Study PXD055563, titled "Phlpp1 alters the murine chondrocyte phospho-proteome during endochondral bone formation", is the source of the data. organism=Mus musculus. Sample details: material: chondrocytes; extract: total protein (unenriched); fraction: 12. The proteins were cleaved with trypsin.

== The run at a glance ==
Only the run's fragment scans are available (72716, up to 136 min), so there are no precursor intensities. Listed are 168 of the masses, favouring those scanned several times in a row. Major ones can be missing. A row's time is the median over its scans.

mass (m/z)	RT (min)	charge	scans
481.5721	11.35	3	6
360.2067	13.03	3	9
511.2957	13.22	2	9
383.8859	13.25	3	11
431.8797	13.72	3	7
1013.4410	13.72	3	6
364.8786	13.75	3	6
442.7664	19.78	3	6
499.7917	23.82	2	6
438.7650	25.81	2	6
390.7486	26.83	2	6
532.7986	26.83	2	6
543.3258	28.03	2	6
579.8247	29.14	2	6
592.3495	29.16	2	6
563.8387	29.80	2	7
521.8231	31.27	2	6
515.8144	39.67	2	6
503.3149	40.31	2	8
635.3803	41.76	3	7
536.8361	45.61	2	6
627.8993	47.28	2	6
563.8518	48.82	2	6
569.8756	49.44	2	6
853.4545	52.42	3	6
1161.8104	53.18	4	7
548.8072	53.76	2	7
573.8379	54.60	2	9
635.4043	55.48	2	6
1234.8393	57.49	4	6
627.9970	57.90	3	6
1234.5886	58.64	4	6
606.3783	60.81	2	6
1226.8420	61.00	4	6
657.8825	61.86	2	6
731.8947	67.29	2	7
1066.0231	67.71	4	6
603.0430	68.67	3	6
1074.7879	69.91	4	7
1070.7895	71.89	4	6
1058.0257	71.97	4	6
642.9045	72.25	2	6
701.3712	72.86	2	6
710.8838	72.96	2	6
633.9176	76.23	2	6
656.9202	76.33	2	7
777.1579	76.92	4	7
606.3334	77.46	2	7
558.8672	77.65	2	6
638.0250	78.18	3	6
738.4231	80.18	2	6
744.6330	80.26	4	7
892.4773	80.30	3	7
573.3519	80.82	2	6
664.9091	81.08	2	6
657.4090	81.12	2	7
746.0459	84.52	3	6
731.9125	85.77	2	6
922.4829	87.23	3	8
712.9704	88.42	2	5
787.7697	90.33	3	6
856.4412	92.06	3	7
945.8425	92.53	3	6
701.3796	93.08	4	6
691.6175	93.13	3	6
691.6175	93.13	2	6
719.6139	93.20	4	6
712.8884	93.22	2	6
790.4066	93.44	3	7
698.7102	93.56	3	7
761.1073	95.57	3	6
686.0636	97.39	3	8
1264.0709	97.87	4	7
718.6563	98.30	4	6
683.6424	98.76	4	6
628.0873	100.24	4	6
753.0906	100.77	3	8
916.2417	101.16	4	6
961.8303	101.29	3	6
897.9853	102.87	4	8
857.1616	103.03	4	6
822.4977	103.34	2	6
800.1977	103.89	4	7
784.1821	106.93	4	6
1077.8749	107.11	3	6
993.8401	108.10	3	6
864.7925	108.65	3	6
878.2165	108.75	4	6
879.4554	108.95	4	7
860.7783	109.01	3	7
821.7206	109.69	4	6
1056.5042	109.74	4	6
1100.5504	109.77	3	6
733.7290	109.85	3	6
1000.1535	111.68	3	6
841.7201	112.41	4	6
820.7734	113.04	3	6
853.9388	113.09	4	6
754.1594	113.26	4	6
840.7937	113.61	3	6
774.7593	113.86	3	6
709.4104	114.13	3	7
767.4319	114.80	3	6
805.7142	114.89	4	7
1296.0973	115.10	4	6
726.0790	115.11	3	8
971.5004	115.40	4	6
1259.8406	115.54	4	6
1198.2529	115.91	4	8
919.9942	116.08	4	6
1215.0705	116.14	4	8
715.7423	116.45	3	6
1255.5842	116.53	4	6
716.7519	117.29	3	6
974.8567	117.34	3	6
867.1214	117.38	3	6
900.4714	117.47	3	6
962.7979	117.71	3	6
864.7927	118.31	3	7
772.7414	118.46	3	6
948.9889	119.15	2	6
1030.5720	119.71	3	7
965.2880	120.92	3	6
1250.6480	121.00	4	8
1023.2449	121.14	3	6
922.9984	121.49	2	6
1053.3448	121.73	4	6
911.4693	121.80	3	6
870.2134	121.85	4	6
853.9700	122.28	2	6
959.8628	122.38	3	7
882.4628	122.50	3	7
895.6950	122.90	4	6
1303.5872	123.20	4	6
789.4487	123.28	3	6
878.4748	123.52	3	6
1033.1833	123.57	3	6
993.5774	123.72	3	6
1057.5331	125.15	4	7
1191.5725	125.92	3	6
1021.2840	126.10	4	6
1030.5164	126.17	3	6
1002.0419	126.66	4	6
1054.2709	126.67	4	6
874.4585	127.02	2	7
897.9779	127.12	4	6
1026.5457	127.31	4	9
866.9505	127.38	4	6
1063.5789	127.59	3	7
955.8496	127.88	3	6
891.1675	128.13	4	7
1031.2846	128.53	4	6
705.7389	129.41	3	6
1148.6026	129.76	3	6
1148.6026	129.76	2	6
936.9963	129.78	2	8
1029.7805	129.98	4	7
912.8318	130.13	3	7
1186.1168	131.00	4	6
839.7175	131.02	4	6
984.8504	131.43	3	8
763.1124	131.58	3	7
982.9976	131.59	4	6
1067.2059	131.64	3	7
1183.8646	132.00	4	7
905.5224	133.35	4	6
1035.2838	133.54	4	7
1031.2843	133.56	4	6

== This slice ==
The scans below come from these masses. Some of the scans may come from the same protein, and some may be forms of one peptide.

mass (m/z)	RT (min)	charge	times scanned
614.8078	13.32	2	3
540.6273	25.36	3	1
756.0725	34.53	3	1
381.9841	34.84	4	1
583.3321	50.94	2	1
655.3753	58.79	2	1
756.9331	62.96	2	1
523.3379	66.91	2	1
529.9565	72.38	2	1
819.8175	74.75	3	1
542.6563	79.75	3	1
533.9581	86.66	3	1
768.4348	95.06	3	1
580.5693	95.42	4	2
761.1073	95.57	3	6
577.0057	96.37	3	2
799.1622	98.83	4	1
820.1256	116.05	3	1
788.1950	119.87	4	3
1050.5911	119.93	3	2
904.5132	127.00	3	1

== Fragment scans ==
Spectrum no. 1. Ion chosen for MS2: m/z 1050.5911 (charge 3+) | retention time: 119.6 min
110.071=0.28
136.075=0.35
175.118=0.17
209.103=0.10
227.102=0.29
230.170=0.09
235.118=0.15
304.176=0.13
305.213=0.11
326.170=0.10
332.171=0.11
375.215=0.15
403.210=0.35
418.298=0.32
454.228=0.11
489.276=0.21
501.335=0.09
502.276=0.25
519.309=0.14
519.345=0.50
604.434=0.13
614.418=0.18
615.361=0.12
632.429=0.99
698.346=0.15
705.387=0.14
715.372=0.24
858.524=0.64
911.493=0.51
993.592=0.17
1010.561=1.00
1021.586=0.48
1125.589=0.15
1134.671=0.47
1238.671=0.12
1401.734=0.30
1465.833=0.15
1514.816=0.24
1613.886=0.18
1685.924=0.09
Peptide candidates:
* (+304.21)-LTLPEYLPPHAVIYIDVPVPEVQSR: almost certain, 99%
Protein: NADH dehydrogenase [ubiquinone] 1 alpha subcomplex subunit 10, mitochondrial (Ndufa10, Q99LC3)
Interpreted peaks:
110.071 Imm-H
136.075 Imm-Y
175.118 y1
209.103 int(HA)
227.102 int(PE)
235.118 int(PH)
305.213 intact tag
326.170 int(VPE)
332.171 int(PPH)
403.210 int(PPHA)
418.298 b1
454.228 int(PEVQ)
489.276 y4
501.335 b2-H2O
502.276 int(PPHAV)
519.345 b2
604.434 a3
614.418 b3-H2O
615.361 int(PPHAVI)
632.429 b3
698.346 y6-NH3
715.372 y6
858.524 b5
911.493 y8
993.592 a6
1010.561 y9
1021.586 b6
1125.589 y10
1134.671 b7
1238.671 y11
1401.734 y12
1465.833 b10
1514.816 y13
1613.886 y14

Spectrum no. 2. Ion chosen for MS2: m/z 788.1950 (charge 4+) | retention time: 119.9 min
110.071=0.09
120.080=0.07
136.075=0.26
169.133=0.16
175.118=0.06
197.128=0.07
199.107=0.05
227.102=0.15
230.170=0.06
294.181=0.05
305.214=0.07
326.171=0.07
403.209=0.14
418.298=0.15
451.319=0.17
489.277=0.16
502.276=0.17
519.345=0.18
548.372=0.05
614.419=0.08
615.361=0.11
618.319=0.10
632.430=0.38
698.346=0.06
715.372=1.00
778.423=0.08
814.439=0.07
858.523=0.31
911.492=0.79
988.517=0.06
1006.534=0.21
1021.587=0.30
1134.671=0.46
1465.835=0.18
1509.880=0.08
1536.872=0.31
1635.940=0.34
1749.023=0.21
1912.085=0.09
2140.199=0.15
Same neutral mass as scan 1, in a different charge state and at about the same time. The peaks in common include scan 1's b5, b6, b7, b10, y1, y4, y6 and y8.
Peptide candidates:
* (+304.21)-LTLPEYLPPHAVIYIDVPVPEVQSR: almost certain, 99%
Protein: NADH dehydrogenase [ubiquinone] 1 alpha subcomplex subunit 10, mitochondrial (Ndufa10, Q99LC3)
Interpreted peaks:
110.071 Imm-H
136.075 Imm-Y
169.133 int(VP-CO)
175.118 y1
197.128 int(VP)
199.107 int(PE-CO)
227.102 int(PE)
294.181 int(PVP)
305.214 intact tag
326.171 int(VPE)
403.209 int(PPHA)
418.298 b1
489.277 y4
502.276 int(PPHAV)
519.345 b2
614.419 b3-H2O
615.361 int(PPHAVI)
618.319 y5
632.430 b3
698.346 y6-NH3
715.372 y6
814.439 y7
858.523 b5
911.492 y8
1021.587 b6
1134.671 b7
1465.835 b10
1536.872 b11
1635.940 b12
1749.023 b13
1912.085 b14
2140.199 b16

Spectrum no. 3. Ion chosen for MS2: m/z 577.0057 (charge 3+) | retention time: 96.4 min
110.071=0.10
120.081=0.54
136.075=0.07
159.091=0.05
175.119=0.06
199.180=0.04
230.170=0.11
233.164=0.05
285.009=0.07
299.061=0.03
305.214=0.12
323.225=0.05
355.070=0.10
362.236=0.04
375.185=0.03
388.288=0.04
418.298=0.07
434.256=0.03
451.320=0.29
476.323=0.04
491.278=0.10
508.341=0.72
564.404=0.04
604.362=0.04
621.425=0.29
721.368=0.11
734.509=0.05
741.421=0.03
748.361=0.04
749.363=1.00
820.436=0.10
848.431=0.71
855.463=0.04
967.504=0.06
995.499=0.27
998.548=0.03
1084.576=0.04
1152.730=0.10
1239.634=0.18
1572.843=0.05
Peptide candidates:
* (+304.21)-GEEEVFLIGK(+304.21): almost certain, 99%
Protein: Nuclear factor of activated T-cells 5 (Nfat5, Q9WV30)
Interpreted peaks:
120.081 Imm-F
305.214 intact tag
362.236 b1
451.320 y1
491.278 b2
508.341 y2
621.425 y3
721.368 a4
734.509 y4
749.363 b4
820.436 a5
848.431 b5
967.504 a6
995.499 b6

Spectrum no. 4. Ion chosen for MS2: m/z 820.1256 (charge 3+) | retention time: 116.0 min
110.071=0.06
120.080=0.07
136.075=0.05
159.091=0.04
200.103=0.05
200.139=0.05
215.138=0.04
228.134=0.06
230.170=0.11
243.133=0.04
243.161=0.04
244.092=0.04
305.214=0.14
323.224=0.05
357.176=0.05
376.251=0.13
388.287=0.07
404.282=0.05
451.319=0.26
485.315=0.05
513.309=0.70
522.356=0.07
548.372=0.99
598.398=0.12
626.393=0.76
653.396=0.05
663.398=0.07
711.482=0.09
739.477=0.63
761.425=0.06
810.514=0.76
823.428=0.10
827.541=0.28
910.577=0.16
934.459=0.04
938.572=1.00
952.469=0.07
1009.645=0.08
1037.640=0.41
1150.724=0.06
Peptide candidates:
* (+304.21)-AHLLAQVIENLEC(+57.02)DPK(+304.21): almost certain, 99%
Protein: m7GpppX diphosphatase (Dcps, Q9DAR7)
Interpreted peaks:
110.071 Imm-H
200.103 int(AQ)
200.139 int(QV-CO)
215.138 int(IE-CO)
228.134 int(QV)
243.133 int(IE)
244.092 int(EN)
305.214 intact tag
357.176 int(IEN)
376.251 b1
451.319 y1
485.315 a2
513.309 b2
548.372 y2
598.398 a3
626.393 b3
663.398 y3
711.482 a4
739.477 b4
810.514 b5
823.428 y4
910.577 a6
934.459 y5-H2O
938.572 b6
952.469 y5
1009.645 a7
1037.640 b7
1150.724 b8

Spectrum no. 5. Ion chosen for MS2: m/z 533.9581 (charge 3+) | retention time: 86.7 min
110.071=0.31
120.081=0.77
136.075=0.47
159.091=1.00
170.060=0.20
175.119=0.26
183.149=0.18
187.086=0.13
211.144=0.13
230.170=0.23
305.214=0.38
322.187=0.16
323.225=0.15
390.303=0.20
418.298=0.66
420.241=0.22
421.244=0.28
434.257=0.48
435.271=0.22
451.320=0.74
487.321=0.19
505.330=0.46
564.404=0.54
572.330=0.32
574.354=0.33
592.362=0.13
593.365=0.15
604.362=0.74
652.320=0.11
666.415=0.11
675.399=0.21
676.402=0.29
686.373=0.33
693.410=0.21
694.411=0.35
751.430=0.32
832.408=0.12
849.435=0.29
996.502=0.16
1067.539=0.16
Peptide candidates:
* (+304.21)-EVAFYNHLFR: almost certain, 99%
Protein: Cytoplasmic tRNA 2-thiolation protein 2 (Ctu2, Q3U308)
Interpreted peaks:
110.071 Imm-H
120.081 Imm-F
136.075 Imm-Y
175.119 y1
305.214 intact tag
322.187 y2
434.257 b1
435.271 y3
505.330 a2
572.330 y4
604.362 b3
686.373 y5
751.430 b4
832.408 y6-NH3
849.435 y6
996.502 y7
1067.539 y8

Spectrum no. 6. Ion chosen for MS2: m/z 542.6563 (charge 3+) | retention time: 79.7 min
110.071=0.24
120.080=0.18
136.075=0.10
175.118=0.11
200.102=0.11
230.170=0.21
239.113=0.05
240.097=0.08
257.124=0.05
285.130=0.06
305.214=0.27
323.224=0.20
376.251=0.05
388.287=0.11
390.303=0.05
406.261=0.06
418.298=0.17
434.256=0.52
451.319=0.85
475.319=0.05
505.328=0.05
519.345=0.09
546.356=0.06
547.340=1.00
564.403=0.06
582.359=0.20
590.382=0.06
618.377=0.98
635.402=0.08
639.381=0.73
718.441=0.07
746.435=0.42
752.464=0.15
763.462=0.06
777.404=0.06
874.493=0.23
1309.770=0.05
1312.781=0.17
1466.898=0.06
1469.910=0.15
Peptide candidates:
* (+304.21)-EIAQQLGMK(+304.21): almost certain, 99%
Protein: NADH dehydrogenase [ubiquinone] 1 alpha subcomplex subunit 10, mitochondrial (Ndufa10, Q99LC3)
Interpreted peaks:
200.102 int(AQ)
257.124 int(QQ)
305.214 intact tag
406.261 a1
434.256 b1
451.319 y1
519.345 a2
547.340 b2
582.359 y2
590.382 a3
618.377 b3
639.381 y3
718.441 a4
746.435 b4
752.464 y4
874.493 b5

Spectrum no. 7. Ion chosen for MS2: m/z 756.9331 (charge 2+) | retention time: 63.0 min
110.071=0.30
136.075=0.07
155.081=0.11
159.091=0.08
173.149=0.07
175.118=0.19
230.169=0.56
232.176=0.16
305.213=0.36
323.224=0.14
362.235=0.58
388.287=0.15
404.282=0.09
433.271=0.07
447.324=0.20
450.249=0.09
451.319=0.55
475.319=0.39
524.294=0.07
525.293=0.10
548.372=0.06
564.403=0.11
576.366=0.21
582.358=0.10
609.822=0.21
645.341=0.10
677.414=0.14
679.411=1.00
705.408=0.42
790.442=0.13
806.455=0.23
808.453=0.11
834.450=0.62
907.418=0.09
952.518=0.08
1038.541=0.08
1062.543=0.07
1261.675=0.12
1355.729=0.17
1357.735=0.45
Peptide candidates:
* (+304.21)-GITEEPMK(+304.21): almost certain, 99%
Protein: Apoptotic chromatin condensation inducer in the nucleus (Acin1, Q9JIX8)
Interpreted peaks:
305.213 intact tag
362.235 b1
447.324 a2
451.319 y1
475.319 b2
548.372 a3
576.366 b3
582.358 y2
677.414 a4
679.411 y3
705.408 b4
790.442 y4-H2O
806.455 a5
808.453 y4
834.450 b5
1038.541 y6
1062.543 b7

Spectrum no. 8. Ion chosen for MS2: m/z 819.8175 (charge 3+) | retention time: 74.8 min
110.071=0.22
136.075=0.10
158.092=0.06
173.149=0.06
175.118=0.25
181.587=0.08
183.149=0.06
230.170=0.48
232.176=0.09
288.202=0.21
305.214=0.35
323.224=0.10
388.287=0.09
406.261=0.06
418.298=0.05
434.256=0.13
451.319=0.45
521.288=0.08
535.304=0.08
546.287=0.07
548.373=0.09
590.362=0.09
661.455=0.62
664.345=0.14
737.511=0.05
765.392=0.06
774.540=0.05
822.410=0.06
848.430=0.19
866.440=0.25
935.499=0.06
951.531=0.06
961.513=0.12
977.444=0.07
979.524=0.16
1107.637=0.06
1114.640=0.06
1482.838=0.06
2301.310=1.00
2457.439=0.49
Peptide candidates:
* (+304.21)-K(+304.21)LEELEK(+304.21)EEELR: highly likely, 90%
Protein: GTP-binding protein 4 (Gtpbp4, Q99ME9)
Interpreted peaks:
158.092 y1-NH3
175.118 y1
288.202 y2
305.214 intact tag
546.287 y4
737.511 b1
1107.637 y6
2457.439 prec
Probable second peptide in the scan: (+304.21)-ETETTLPIK(+304.21) [z=2] - y1 451.319, b2 535.304, y3 661.455, b3 664.345, b4 765.392, y4 774.540, b5 866.440, b6 979.524

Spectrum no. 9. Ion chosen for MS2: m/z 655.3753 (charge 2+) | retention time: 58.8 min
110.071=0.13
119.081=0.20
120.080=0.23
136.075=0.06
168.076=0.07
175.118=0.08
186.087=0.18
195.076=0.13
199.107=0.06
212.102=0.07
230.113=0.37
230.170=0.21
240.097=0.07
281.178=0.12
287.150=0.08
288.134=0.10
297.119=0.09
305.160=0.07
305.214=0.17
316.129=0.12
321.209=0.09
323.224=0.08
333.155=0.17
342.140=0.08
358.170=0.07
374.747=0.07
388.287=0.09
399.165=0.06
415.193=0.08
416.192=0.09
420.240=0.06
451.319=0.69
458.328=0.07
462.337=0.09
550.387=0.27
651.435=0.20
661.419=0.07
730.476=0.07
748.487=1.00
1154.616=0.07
Peptide candidates:
* TQQGFPTVK(+304.21): almost certain, 99%
Protein: Nuclear factor of activated T-cells 5 (Nfat5, Q9WV30)
Interpreted peaks:
120.080 Imm-F
186.087 int(QG)
199.107 int(PT)
212.102 b2-H2O
230.113 b2
305.214 intact tag
333.155 int(QGF)
358.170 b3
374.747 y4²⁺
415.193 b4
451.319 y1
550.387 y2
651.435 y3
730.476 y4-H2O
748.487 y4

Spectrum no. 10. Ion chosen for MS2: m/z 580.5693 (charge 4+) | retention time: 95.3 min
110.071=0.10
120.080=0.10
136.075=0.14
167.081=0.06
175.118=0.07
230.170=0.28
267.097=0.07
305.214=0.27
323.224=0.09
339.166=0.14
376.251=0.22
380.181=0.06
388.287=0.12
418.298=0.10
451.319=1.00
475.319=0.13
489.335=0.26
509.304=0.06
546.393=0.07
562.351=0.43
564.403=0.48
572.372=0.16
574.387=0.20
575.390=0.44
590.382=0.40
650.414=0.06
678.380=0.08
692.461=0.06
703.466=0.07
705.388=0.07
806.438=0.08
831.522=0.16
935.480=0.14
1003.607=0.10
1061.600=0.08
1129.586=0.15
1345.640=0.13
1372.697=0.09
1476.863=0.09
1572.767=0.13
Peptide candidates:
* (+304.21)-AITIAGVPQSVTEC(+57.02)VK(+304.21) and a calcium ion in place of two protons (+37.947 Da), position not fixed by the fragments: about even, 40%
* anything else: about even, 60%
Protein: Poly(rC)-binding protein 1 (Pcbp1, P60335), if the peptide is right
Interpreted peaks:
305.214 intact tag
376.251 b1
451.319 y1
489.335 b2
572.372 b3-H2O
590.382 b3
703.466 b4
831.522 b6

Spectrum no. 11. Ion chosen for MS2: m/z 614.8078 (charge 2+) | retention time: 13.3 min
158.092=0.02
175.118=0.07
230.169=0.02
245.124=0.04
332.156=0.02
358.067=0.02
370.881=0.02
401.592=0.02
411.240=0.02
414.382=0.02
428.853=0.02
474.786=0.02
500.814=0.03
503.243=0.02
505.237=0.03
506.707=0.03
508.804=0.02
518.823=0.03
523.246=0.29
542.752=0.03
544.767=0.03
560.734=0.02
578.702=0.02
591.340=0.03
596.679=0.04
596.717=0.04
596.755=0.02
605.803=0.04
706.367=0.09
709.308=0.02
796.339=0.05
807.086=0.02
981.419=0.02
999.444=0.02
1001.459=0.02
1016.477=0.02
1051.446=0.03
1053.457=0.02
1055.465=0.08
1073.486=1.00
Peptide candidates:
* (+304.21)-QSADSSSSR: almost certain, 99%
Protein: Apoptotic chromatin condensation inducer in the nucleus (Acin1, Q9JIX8)
Interpreted peaks:
158.092 y1-NH3
175.118 y1
245.124 y2-NH3
332.156 y3-NH3
505.237 y5-H2O
523.246 y5
591.340 b3
605.803 prec-H2O²⁺
706.367 b4
709.308 y7
796.339 y8

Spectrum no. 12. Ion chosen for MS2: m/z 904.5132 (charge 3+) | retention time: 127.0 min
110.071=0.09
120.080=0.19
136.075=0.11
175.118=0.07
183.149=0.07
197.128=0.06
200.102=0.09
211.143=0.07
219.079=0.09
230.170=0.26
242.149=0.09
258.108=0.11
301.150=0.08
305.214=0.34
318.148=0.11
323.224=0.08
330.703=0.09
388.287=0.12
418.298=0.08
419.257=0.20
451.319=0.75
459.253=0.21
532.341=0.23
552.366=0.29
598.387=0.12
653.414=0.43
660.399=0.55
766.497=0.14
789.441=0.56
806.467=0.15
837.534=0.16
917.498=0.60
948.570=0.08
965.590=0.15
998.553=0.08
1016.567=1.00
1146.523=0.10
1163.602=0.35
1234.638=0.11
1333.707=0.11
Peptide candidates:
* (+304.21)-NLQEQVM(+15.99)AVTAQIQALTTK(+304.21): almost certain, 99%
Protein: Neuroguidin (Ngdn, Q9DB96)
Interpreted peaks:
200.102 int(AQ)
219.079 int(M(+15.99)A)
242.149 int(LQ)
258.108 int(QE)
301.150 int(TAQ)
305.214 intact tag
318.148 int(VM(+15.99)A)
419.257 b1
451.319 y1
532.341 b2
552.366 y2
653.414 y3
660.399 b3
766.497 y4
789.441 b4
837.534 y5
917.498 b5
948.570 y6-NH3
965.590 y6
998.553 b6-H2O
1016.567 b6
1163.602 b7
1234.638 b8
1333.707 b9

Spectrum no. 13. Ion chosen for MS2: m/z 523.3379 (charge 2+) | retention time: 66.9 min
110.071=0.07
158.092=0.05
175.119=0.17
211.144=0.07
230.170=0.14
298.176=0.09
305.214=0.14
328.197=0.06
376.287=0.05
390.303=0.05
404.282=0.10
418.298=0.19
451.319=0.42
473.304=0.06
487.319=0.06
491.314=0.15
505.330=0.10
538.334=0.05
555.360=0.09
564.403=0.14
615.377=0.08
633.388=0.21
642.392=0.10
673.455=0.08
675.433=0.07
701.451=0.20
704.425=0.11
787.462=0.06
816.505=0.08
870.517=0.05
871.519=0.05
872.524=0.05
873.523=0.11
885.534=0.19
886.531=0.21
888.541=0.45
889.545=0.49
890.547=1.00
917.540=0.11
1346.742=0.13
Peptide candidates:
* (+304.21)-VSPLIGR: highly likely, 95%
Protein: Sideroflexin-1 (Sfxn1, Q99JR1)
Interpreted peaks:
158.092 y1-NH3
175.119 y1
305.214 intact tag
328.197 y3-NH3
376.287 a1
404.282 b1
473.304 b2-H2O
491.314 b2
538.334 y5-NH3
555.360 y5
642.392 y6
673.455 a4
701.451 b4

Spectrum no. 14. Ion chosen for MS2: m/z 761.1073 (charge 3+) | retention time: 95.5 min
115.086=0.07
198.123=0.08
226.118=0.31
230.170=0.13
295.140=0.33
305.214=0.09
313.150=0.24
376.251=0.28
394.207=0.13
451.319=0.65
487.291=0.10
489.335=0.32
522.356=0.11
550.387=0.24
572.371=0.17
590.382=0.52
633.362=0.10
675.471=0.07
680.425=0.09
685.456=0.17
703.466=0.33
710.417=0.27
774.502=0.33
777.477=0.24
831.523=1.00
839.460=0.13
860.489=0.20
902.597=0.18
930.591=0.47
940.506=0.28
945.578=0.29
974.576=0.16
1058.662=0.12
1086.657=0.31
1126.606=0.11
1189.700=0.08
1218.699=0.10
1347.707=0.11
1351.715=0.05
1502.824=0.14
Peptide candidates:
* (+304.21)-AITIAGVPQSVTEC(+57.02)VK(+304.21): almost certain, 99%
Protein: Poly(rC)-binding protein 1 (Pcbp1, P60335)
Interpreted peaks:
198.123 int(PQ-CO)
226.118 int(PQ)
295.140 int(PQS-H2O)
305.214 intact tag
313.150 int(PQS)
376.251 b1
451.319 y1
489.335 b2
550.387 y2
572.371 b3-H2O
590.382 b3
675.471 a4
685.456 b4-H2O
703.466 b4
710.417 y3
774.502 b5
831.523 b6
839.460 y4
902.597 a7
930.591 b7
940.506 y5
1126.606 y7
1351.715 y9

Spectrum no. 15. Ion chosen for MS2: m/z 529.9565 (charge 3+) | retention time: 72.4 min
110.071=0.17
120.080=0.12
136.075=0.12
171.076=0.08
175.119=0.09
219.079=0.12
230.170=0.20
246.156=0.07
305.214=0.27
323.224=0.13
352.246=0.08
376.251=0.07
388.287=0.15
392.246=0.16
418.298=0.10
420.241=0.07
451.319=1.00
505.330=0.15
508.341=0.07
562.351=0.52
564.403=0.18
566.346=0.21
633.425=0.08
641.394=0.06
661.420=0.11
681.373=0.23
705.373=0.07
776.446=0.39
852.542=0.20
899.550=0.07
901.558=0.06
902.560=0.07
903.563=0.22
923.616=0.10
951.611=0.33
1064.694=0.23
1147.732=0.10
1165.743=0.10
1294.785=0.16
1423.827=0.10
Peptide candidates:
* (+304.21)-SLGVDMDDK(+304.21): almost certain, 99%
Protein: GTP-binding protein 4 (Gtpbp4, Q99ME9)
Interpreted peaks:
305.214 intact tag
392.246 b1
451.319 y1
505.330 b2
562.351 b3
566.346 y2
633.425 a4
661.420 b4
681.373 y3
776.446 b5

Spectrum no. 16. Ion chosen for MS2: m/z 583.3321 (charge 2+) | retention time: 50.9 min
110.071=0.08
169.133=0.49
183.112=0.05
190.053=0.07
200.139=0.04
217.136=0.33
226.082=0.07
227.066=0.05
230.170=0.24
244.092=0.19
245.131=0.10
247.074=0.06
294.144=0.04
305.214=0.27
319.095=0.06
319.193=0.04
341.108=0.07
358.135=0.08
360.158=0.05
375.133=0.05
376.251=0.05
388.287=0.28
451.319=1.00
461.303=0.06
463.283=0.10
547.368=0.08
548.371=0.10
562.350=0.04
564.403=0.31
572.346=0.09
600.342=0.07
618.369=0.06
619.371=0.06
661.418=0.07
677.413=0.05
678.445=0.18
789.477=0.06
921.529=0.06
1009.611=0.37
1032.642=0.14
Peptide candidates:
* LMDQNLK(+304.21): almost certain, 98%
Protein: Isoform 2 of Tropomyosin alpha-3 chain (Tpm3, P21107-2) (or a close relative)
Interpreted peaks:
217.136 a2
245.131 b2
305.214 intact tag
358.135 int(DQN)
360.158 b3
375.133 int(MDQ)
451.319 y1
564.403 y2
661.418 y3-NH3
678.445 y3
789.477 y4-NH3
921.529 y5

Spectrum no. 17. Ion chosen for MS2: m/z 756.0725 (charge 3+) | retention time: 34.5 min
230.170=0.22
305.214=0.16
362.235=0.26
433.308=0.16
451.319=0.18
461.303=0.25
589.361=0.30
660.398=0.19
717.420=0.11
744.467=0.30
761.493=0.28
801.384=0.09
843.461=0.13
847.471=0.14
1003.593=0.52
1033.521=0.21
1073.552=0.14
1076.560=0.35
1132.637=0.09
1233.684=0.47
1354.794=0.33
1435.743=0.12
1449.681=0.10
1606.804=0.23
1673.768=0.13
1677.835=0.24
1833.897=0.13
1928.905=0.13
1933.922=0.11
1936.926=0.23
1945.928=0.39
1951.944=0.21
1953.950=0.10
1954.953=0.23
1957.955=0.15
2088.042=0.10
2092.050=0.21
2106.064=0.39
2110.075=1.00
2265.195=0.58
Peptide candidates:
* (+304.21)-GVQAGNSDTEGGQPGRK(+304.21): almost certain, 99%
Protein: Apoptotic chromatin condensation inducer in the nucleus (Acin1, Q9JIX8)
Interpreted peaks:
305.214 intact tag
362.235 b1
433.308 a2
451.319 y1
461.303 b2
589.361 b3
660.398 b4
717.420 b5
744.467 y4-NH3
761.493 y4
1003.593 y7
1033.521 b8
1132.637 y8
1233.684 y9
1435.743 y11
1606.804 y13
1677.835 y14

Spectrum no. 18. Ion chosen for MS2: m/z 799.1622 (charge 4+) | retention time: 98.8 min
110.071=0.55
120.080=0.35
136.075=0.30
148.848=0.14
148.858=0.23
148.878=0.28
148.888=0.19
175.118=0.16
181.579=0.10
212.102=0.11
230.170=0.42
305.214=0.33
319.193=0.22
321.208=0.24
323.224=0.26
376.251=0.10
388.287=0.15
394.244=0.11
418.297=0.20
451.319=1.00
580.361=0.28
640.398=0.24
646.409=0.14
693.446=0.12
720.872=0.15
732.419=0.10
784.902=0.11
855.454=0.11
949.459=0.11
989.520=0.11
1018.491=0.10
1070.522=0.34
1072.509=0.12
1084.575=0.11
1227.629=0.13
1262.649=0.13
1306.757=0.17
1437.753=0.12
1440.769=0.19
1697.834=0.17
Peptide candidates:
* (+304.21)-ALQDQEHTVNQEAEQFEQAIEK(+304.21): almost certain, 99%
Protein: Structural maintenance of chromosomes protein 6 (Smc6, Q924W5)
Interpreted peaks:
110.071 Imm-H
120.080 Imm-F
305.214 intact tag
376.251 b1
451.319 y1
580.361 y2
693.446 y3
720.872 b10²⁺
732.419 b4
784.902 b11²⁺
949.459 b14²⁺
989.520 b6
1227.629 b8
1697.834 b12

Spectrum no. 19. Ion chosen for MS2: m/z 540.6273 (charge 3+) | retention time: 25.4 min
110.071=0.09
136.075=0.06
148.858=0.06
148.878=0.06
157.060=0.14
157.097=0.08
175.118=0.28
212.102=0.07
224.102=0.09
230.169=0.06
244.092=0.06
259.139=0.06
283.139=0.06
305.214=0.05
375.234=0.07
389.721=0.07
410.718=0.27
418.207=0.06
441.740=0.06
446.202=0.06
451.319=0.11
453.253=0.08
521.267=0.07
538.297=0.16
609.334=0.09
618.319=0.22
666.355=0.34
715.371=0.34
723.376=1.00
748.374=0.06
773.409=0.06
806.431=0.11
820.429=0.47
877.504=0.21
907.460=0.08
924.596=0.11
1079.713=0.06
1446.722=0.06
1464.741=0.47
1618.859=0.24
Peptide candidates:
* (+304.21)-REESVPPSSTAR: highly likely, 90%
Protein: GTP-binding protein 4 (Gtpbp4, Q99ME9)
Interpreted peaks:
175.118 y1
305.214 intact tag
453.253 b5²⁺
521.267 y5
618.319 y6
715.371 y7
723.376 b11²⁺
806.431 b4

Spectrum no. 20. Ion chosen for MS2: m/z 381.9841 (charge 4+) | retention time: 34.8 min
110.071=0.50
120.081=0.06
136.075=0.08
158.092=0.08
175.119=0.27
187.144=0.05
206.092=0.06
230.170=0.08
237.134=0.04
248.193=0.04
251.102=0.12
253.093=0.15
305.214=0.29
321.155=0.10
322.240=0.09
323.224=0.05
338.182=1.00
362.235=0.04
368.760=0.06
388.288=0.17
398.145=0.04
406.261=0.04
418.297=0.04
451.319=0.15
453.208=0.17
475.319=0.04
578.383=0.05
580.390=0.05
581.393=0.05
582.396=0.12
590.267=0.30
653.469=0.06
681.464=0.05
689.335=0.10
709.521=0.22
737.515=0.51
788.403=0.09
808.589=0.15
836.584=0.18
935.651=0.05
Peptide candidates:
* (+304.21)-K(+304.21)VVHDYR: almost certain, 99%
Protein: Sideroflexin-1 (Sfxn1, Q99JR1)
Interpreted peaks:
110.071 Imm-H
136.075 Imm-Y
158.092 y1-NH3
175.119 y1
237.134 int(VH)
253.093 int(HD)
305.214 intact tag
321.155 y2-NH3
338.182 y2
453.208 y3
590.267 y4
689.335 y5
709.521 a1
737.515 b1
788.403 y6
808.589 a2
836.584 b2
935.651 b3

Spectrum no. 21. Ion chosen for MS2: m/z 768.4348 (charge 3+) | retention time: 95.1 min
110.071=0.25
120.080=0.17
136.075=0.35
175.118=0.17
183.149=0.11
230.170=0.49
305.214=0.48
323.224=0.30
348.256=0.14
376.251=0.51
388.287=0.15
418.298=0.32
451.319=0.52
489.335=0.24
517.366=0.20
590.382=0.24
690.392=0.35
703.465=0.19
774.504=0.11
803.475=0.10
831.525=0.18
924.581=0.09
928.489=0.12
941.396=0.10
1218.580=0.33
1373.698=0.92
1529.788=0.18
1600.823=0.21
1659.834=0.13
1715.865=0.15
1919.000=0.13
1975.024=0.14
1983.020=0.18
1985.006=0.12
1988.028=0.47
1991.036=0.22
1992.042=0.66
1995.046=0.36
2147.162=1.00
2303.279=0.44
Compared with scan 14, the neutral mass is about 21.98 Da heavier. The peaks in common include that scan's b1, b2, b3, b4, b5, b6 and y1. Moved by the same mass: scan 14's y9 to 1373.698.
Peptide candidates:
* (+304.21)-AITIAGVPQSVTEC(+57.02)VK(+304.21) and a sodium ion in place of a proton (+21.982 Da), position not fixed by the fragments: highly likely, 90%
Protein: Poly(rC)-binding protein 1 (Pcbp1, P60335)
Interpreted peaks:
305.214 intact tag
348.256 a1
376.251 b1
451.319 y1
489.335 b2
590.382 b3
703.465 b4
774.504 b5
831.525 b6
1373.698 y9
1529.788 y11
1600.823 y12
2303.279 prec

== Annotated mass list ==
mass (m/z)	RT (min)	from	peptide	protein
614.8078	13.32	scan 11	(+304.21)-QSADSSSSR	Acin1
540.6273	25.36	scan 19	(+304.21)-REESVPPSSTAR	Gtpbp4
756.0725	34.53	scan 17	(+304.21)-GVQAGNSDTEGGQPGRK(+304.21)	Acin1
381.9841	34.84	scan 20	(+304.21)-K(+304.21)VVHDYR	Sfxn1
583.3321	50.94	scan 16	LMDQNLK(+304.21)	Tpm3 (or a close relative)
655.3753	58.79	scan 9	TQQGFPTVK(+304.21)	Nfat5
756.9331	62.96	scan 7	(+304.21)-GITEEPMK(+304.21)	Acin1
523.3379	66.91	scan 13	(+304.21)-VSPLIGR	Sfxn1
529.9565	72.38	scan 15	(+304.21)-SLGVDMDDK(+304.21)	Gtpbp4
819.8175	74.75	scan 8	(+304.21)-K(+304.21)LEELEK(+304.21)EEELR	Gtpbp4
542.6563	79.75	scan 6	(+304.21)-EIAQQLGMK(+304.21)	Ndufa10
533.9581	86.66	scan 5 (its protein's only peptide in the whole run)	(+304.21)-EVAFYNHLFR	Ctu2 (rests on one peptide)
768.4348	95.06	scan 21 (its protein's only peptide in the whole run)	(+304.21)-AITIAGVPQSVTEC(+57.02)VK(+304.21) + a sodium ion in place of a proton (+21.982 Da) (site open)	Pcbp1 (rests on one peptide)
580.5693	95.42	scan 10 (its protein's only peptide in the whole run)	(+304.21)-AITIAGVPQSVTEC(+57.02)VK(+304.21) and a calcium ion in place of two protons (+37.947 Da), position not fixed by the fragments (only a guess)	Pcbp1, if the peptide is right (rests on one peptide)
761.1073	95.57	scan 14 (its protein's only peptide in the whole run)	(+304.21)-AITIAGVPQSVTEC(+57.02)VK(+304.21)	Pcbp1 (rests on one peptide)
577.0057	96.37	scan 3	(+304.21)-GEEEVFLIGK(+304.21)	Nfat5
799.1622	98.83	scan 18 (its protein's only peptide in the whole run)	(+304.21)-ALQDQEHTVNQEAEQFEQAIEK(+304.21)	Smc6 (rests on one peptide)
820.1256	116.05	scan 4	(+304.21)-AHLLAQVIENLEC(+57.02)DPK(+304.21)	Dcps
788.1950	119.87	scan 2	(+304.21)-LTLPEYLPPHAVIYIDVPVPEVQSR	Ndufa10
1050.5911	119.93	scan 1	(+304.21)-LTLPEYLPPHAVIYIDVPVPEVQSR	Ndufa10
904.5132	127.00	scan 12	(+304.21)-NLQEQVM(+15.99)AVTAQIQALTTK(+304.21)	Ngdn

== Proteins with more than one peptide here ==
- Scans 1, 2 and 6: 2 peptides of NADH dehydrogenase [ubiquinone] 1 alpha subcomplex subunit 10, mitochondrial (Ndufa10, Q99LC3). These scans cover residues 76-84 and 193-217 of its 355 residues.
- Scans 3 and 9: 2 peptides of Nuclear factor of activated T-cells 5 (Nfat5, Q9WV30). These scans cover residues 309-317 and 459-468 of its 1534 residues.
- Scans 7, 11 and 17: 3 peptides of Apoptotic chromatin condensation inducer in the nucleus (Acin1, Q9JIX8). These scans cover residues 541-548, 572-580 and 832-848 of its 1338 residues.
- Scans 8, 15 and 19: 3 peptides of GTP-binding protein 4 (Gtpbp4, Q99ME9). These scans cover residues 449-460, 526-534 and 555-566 of its 634 residues.
- Scans 13 and 20: 2 peptides of Sideroflexin-1 (Sfxn1, Q99JR1). These scans cover residues 49-55 and 172-178 of its 322 residues.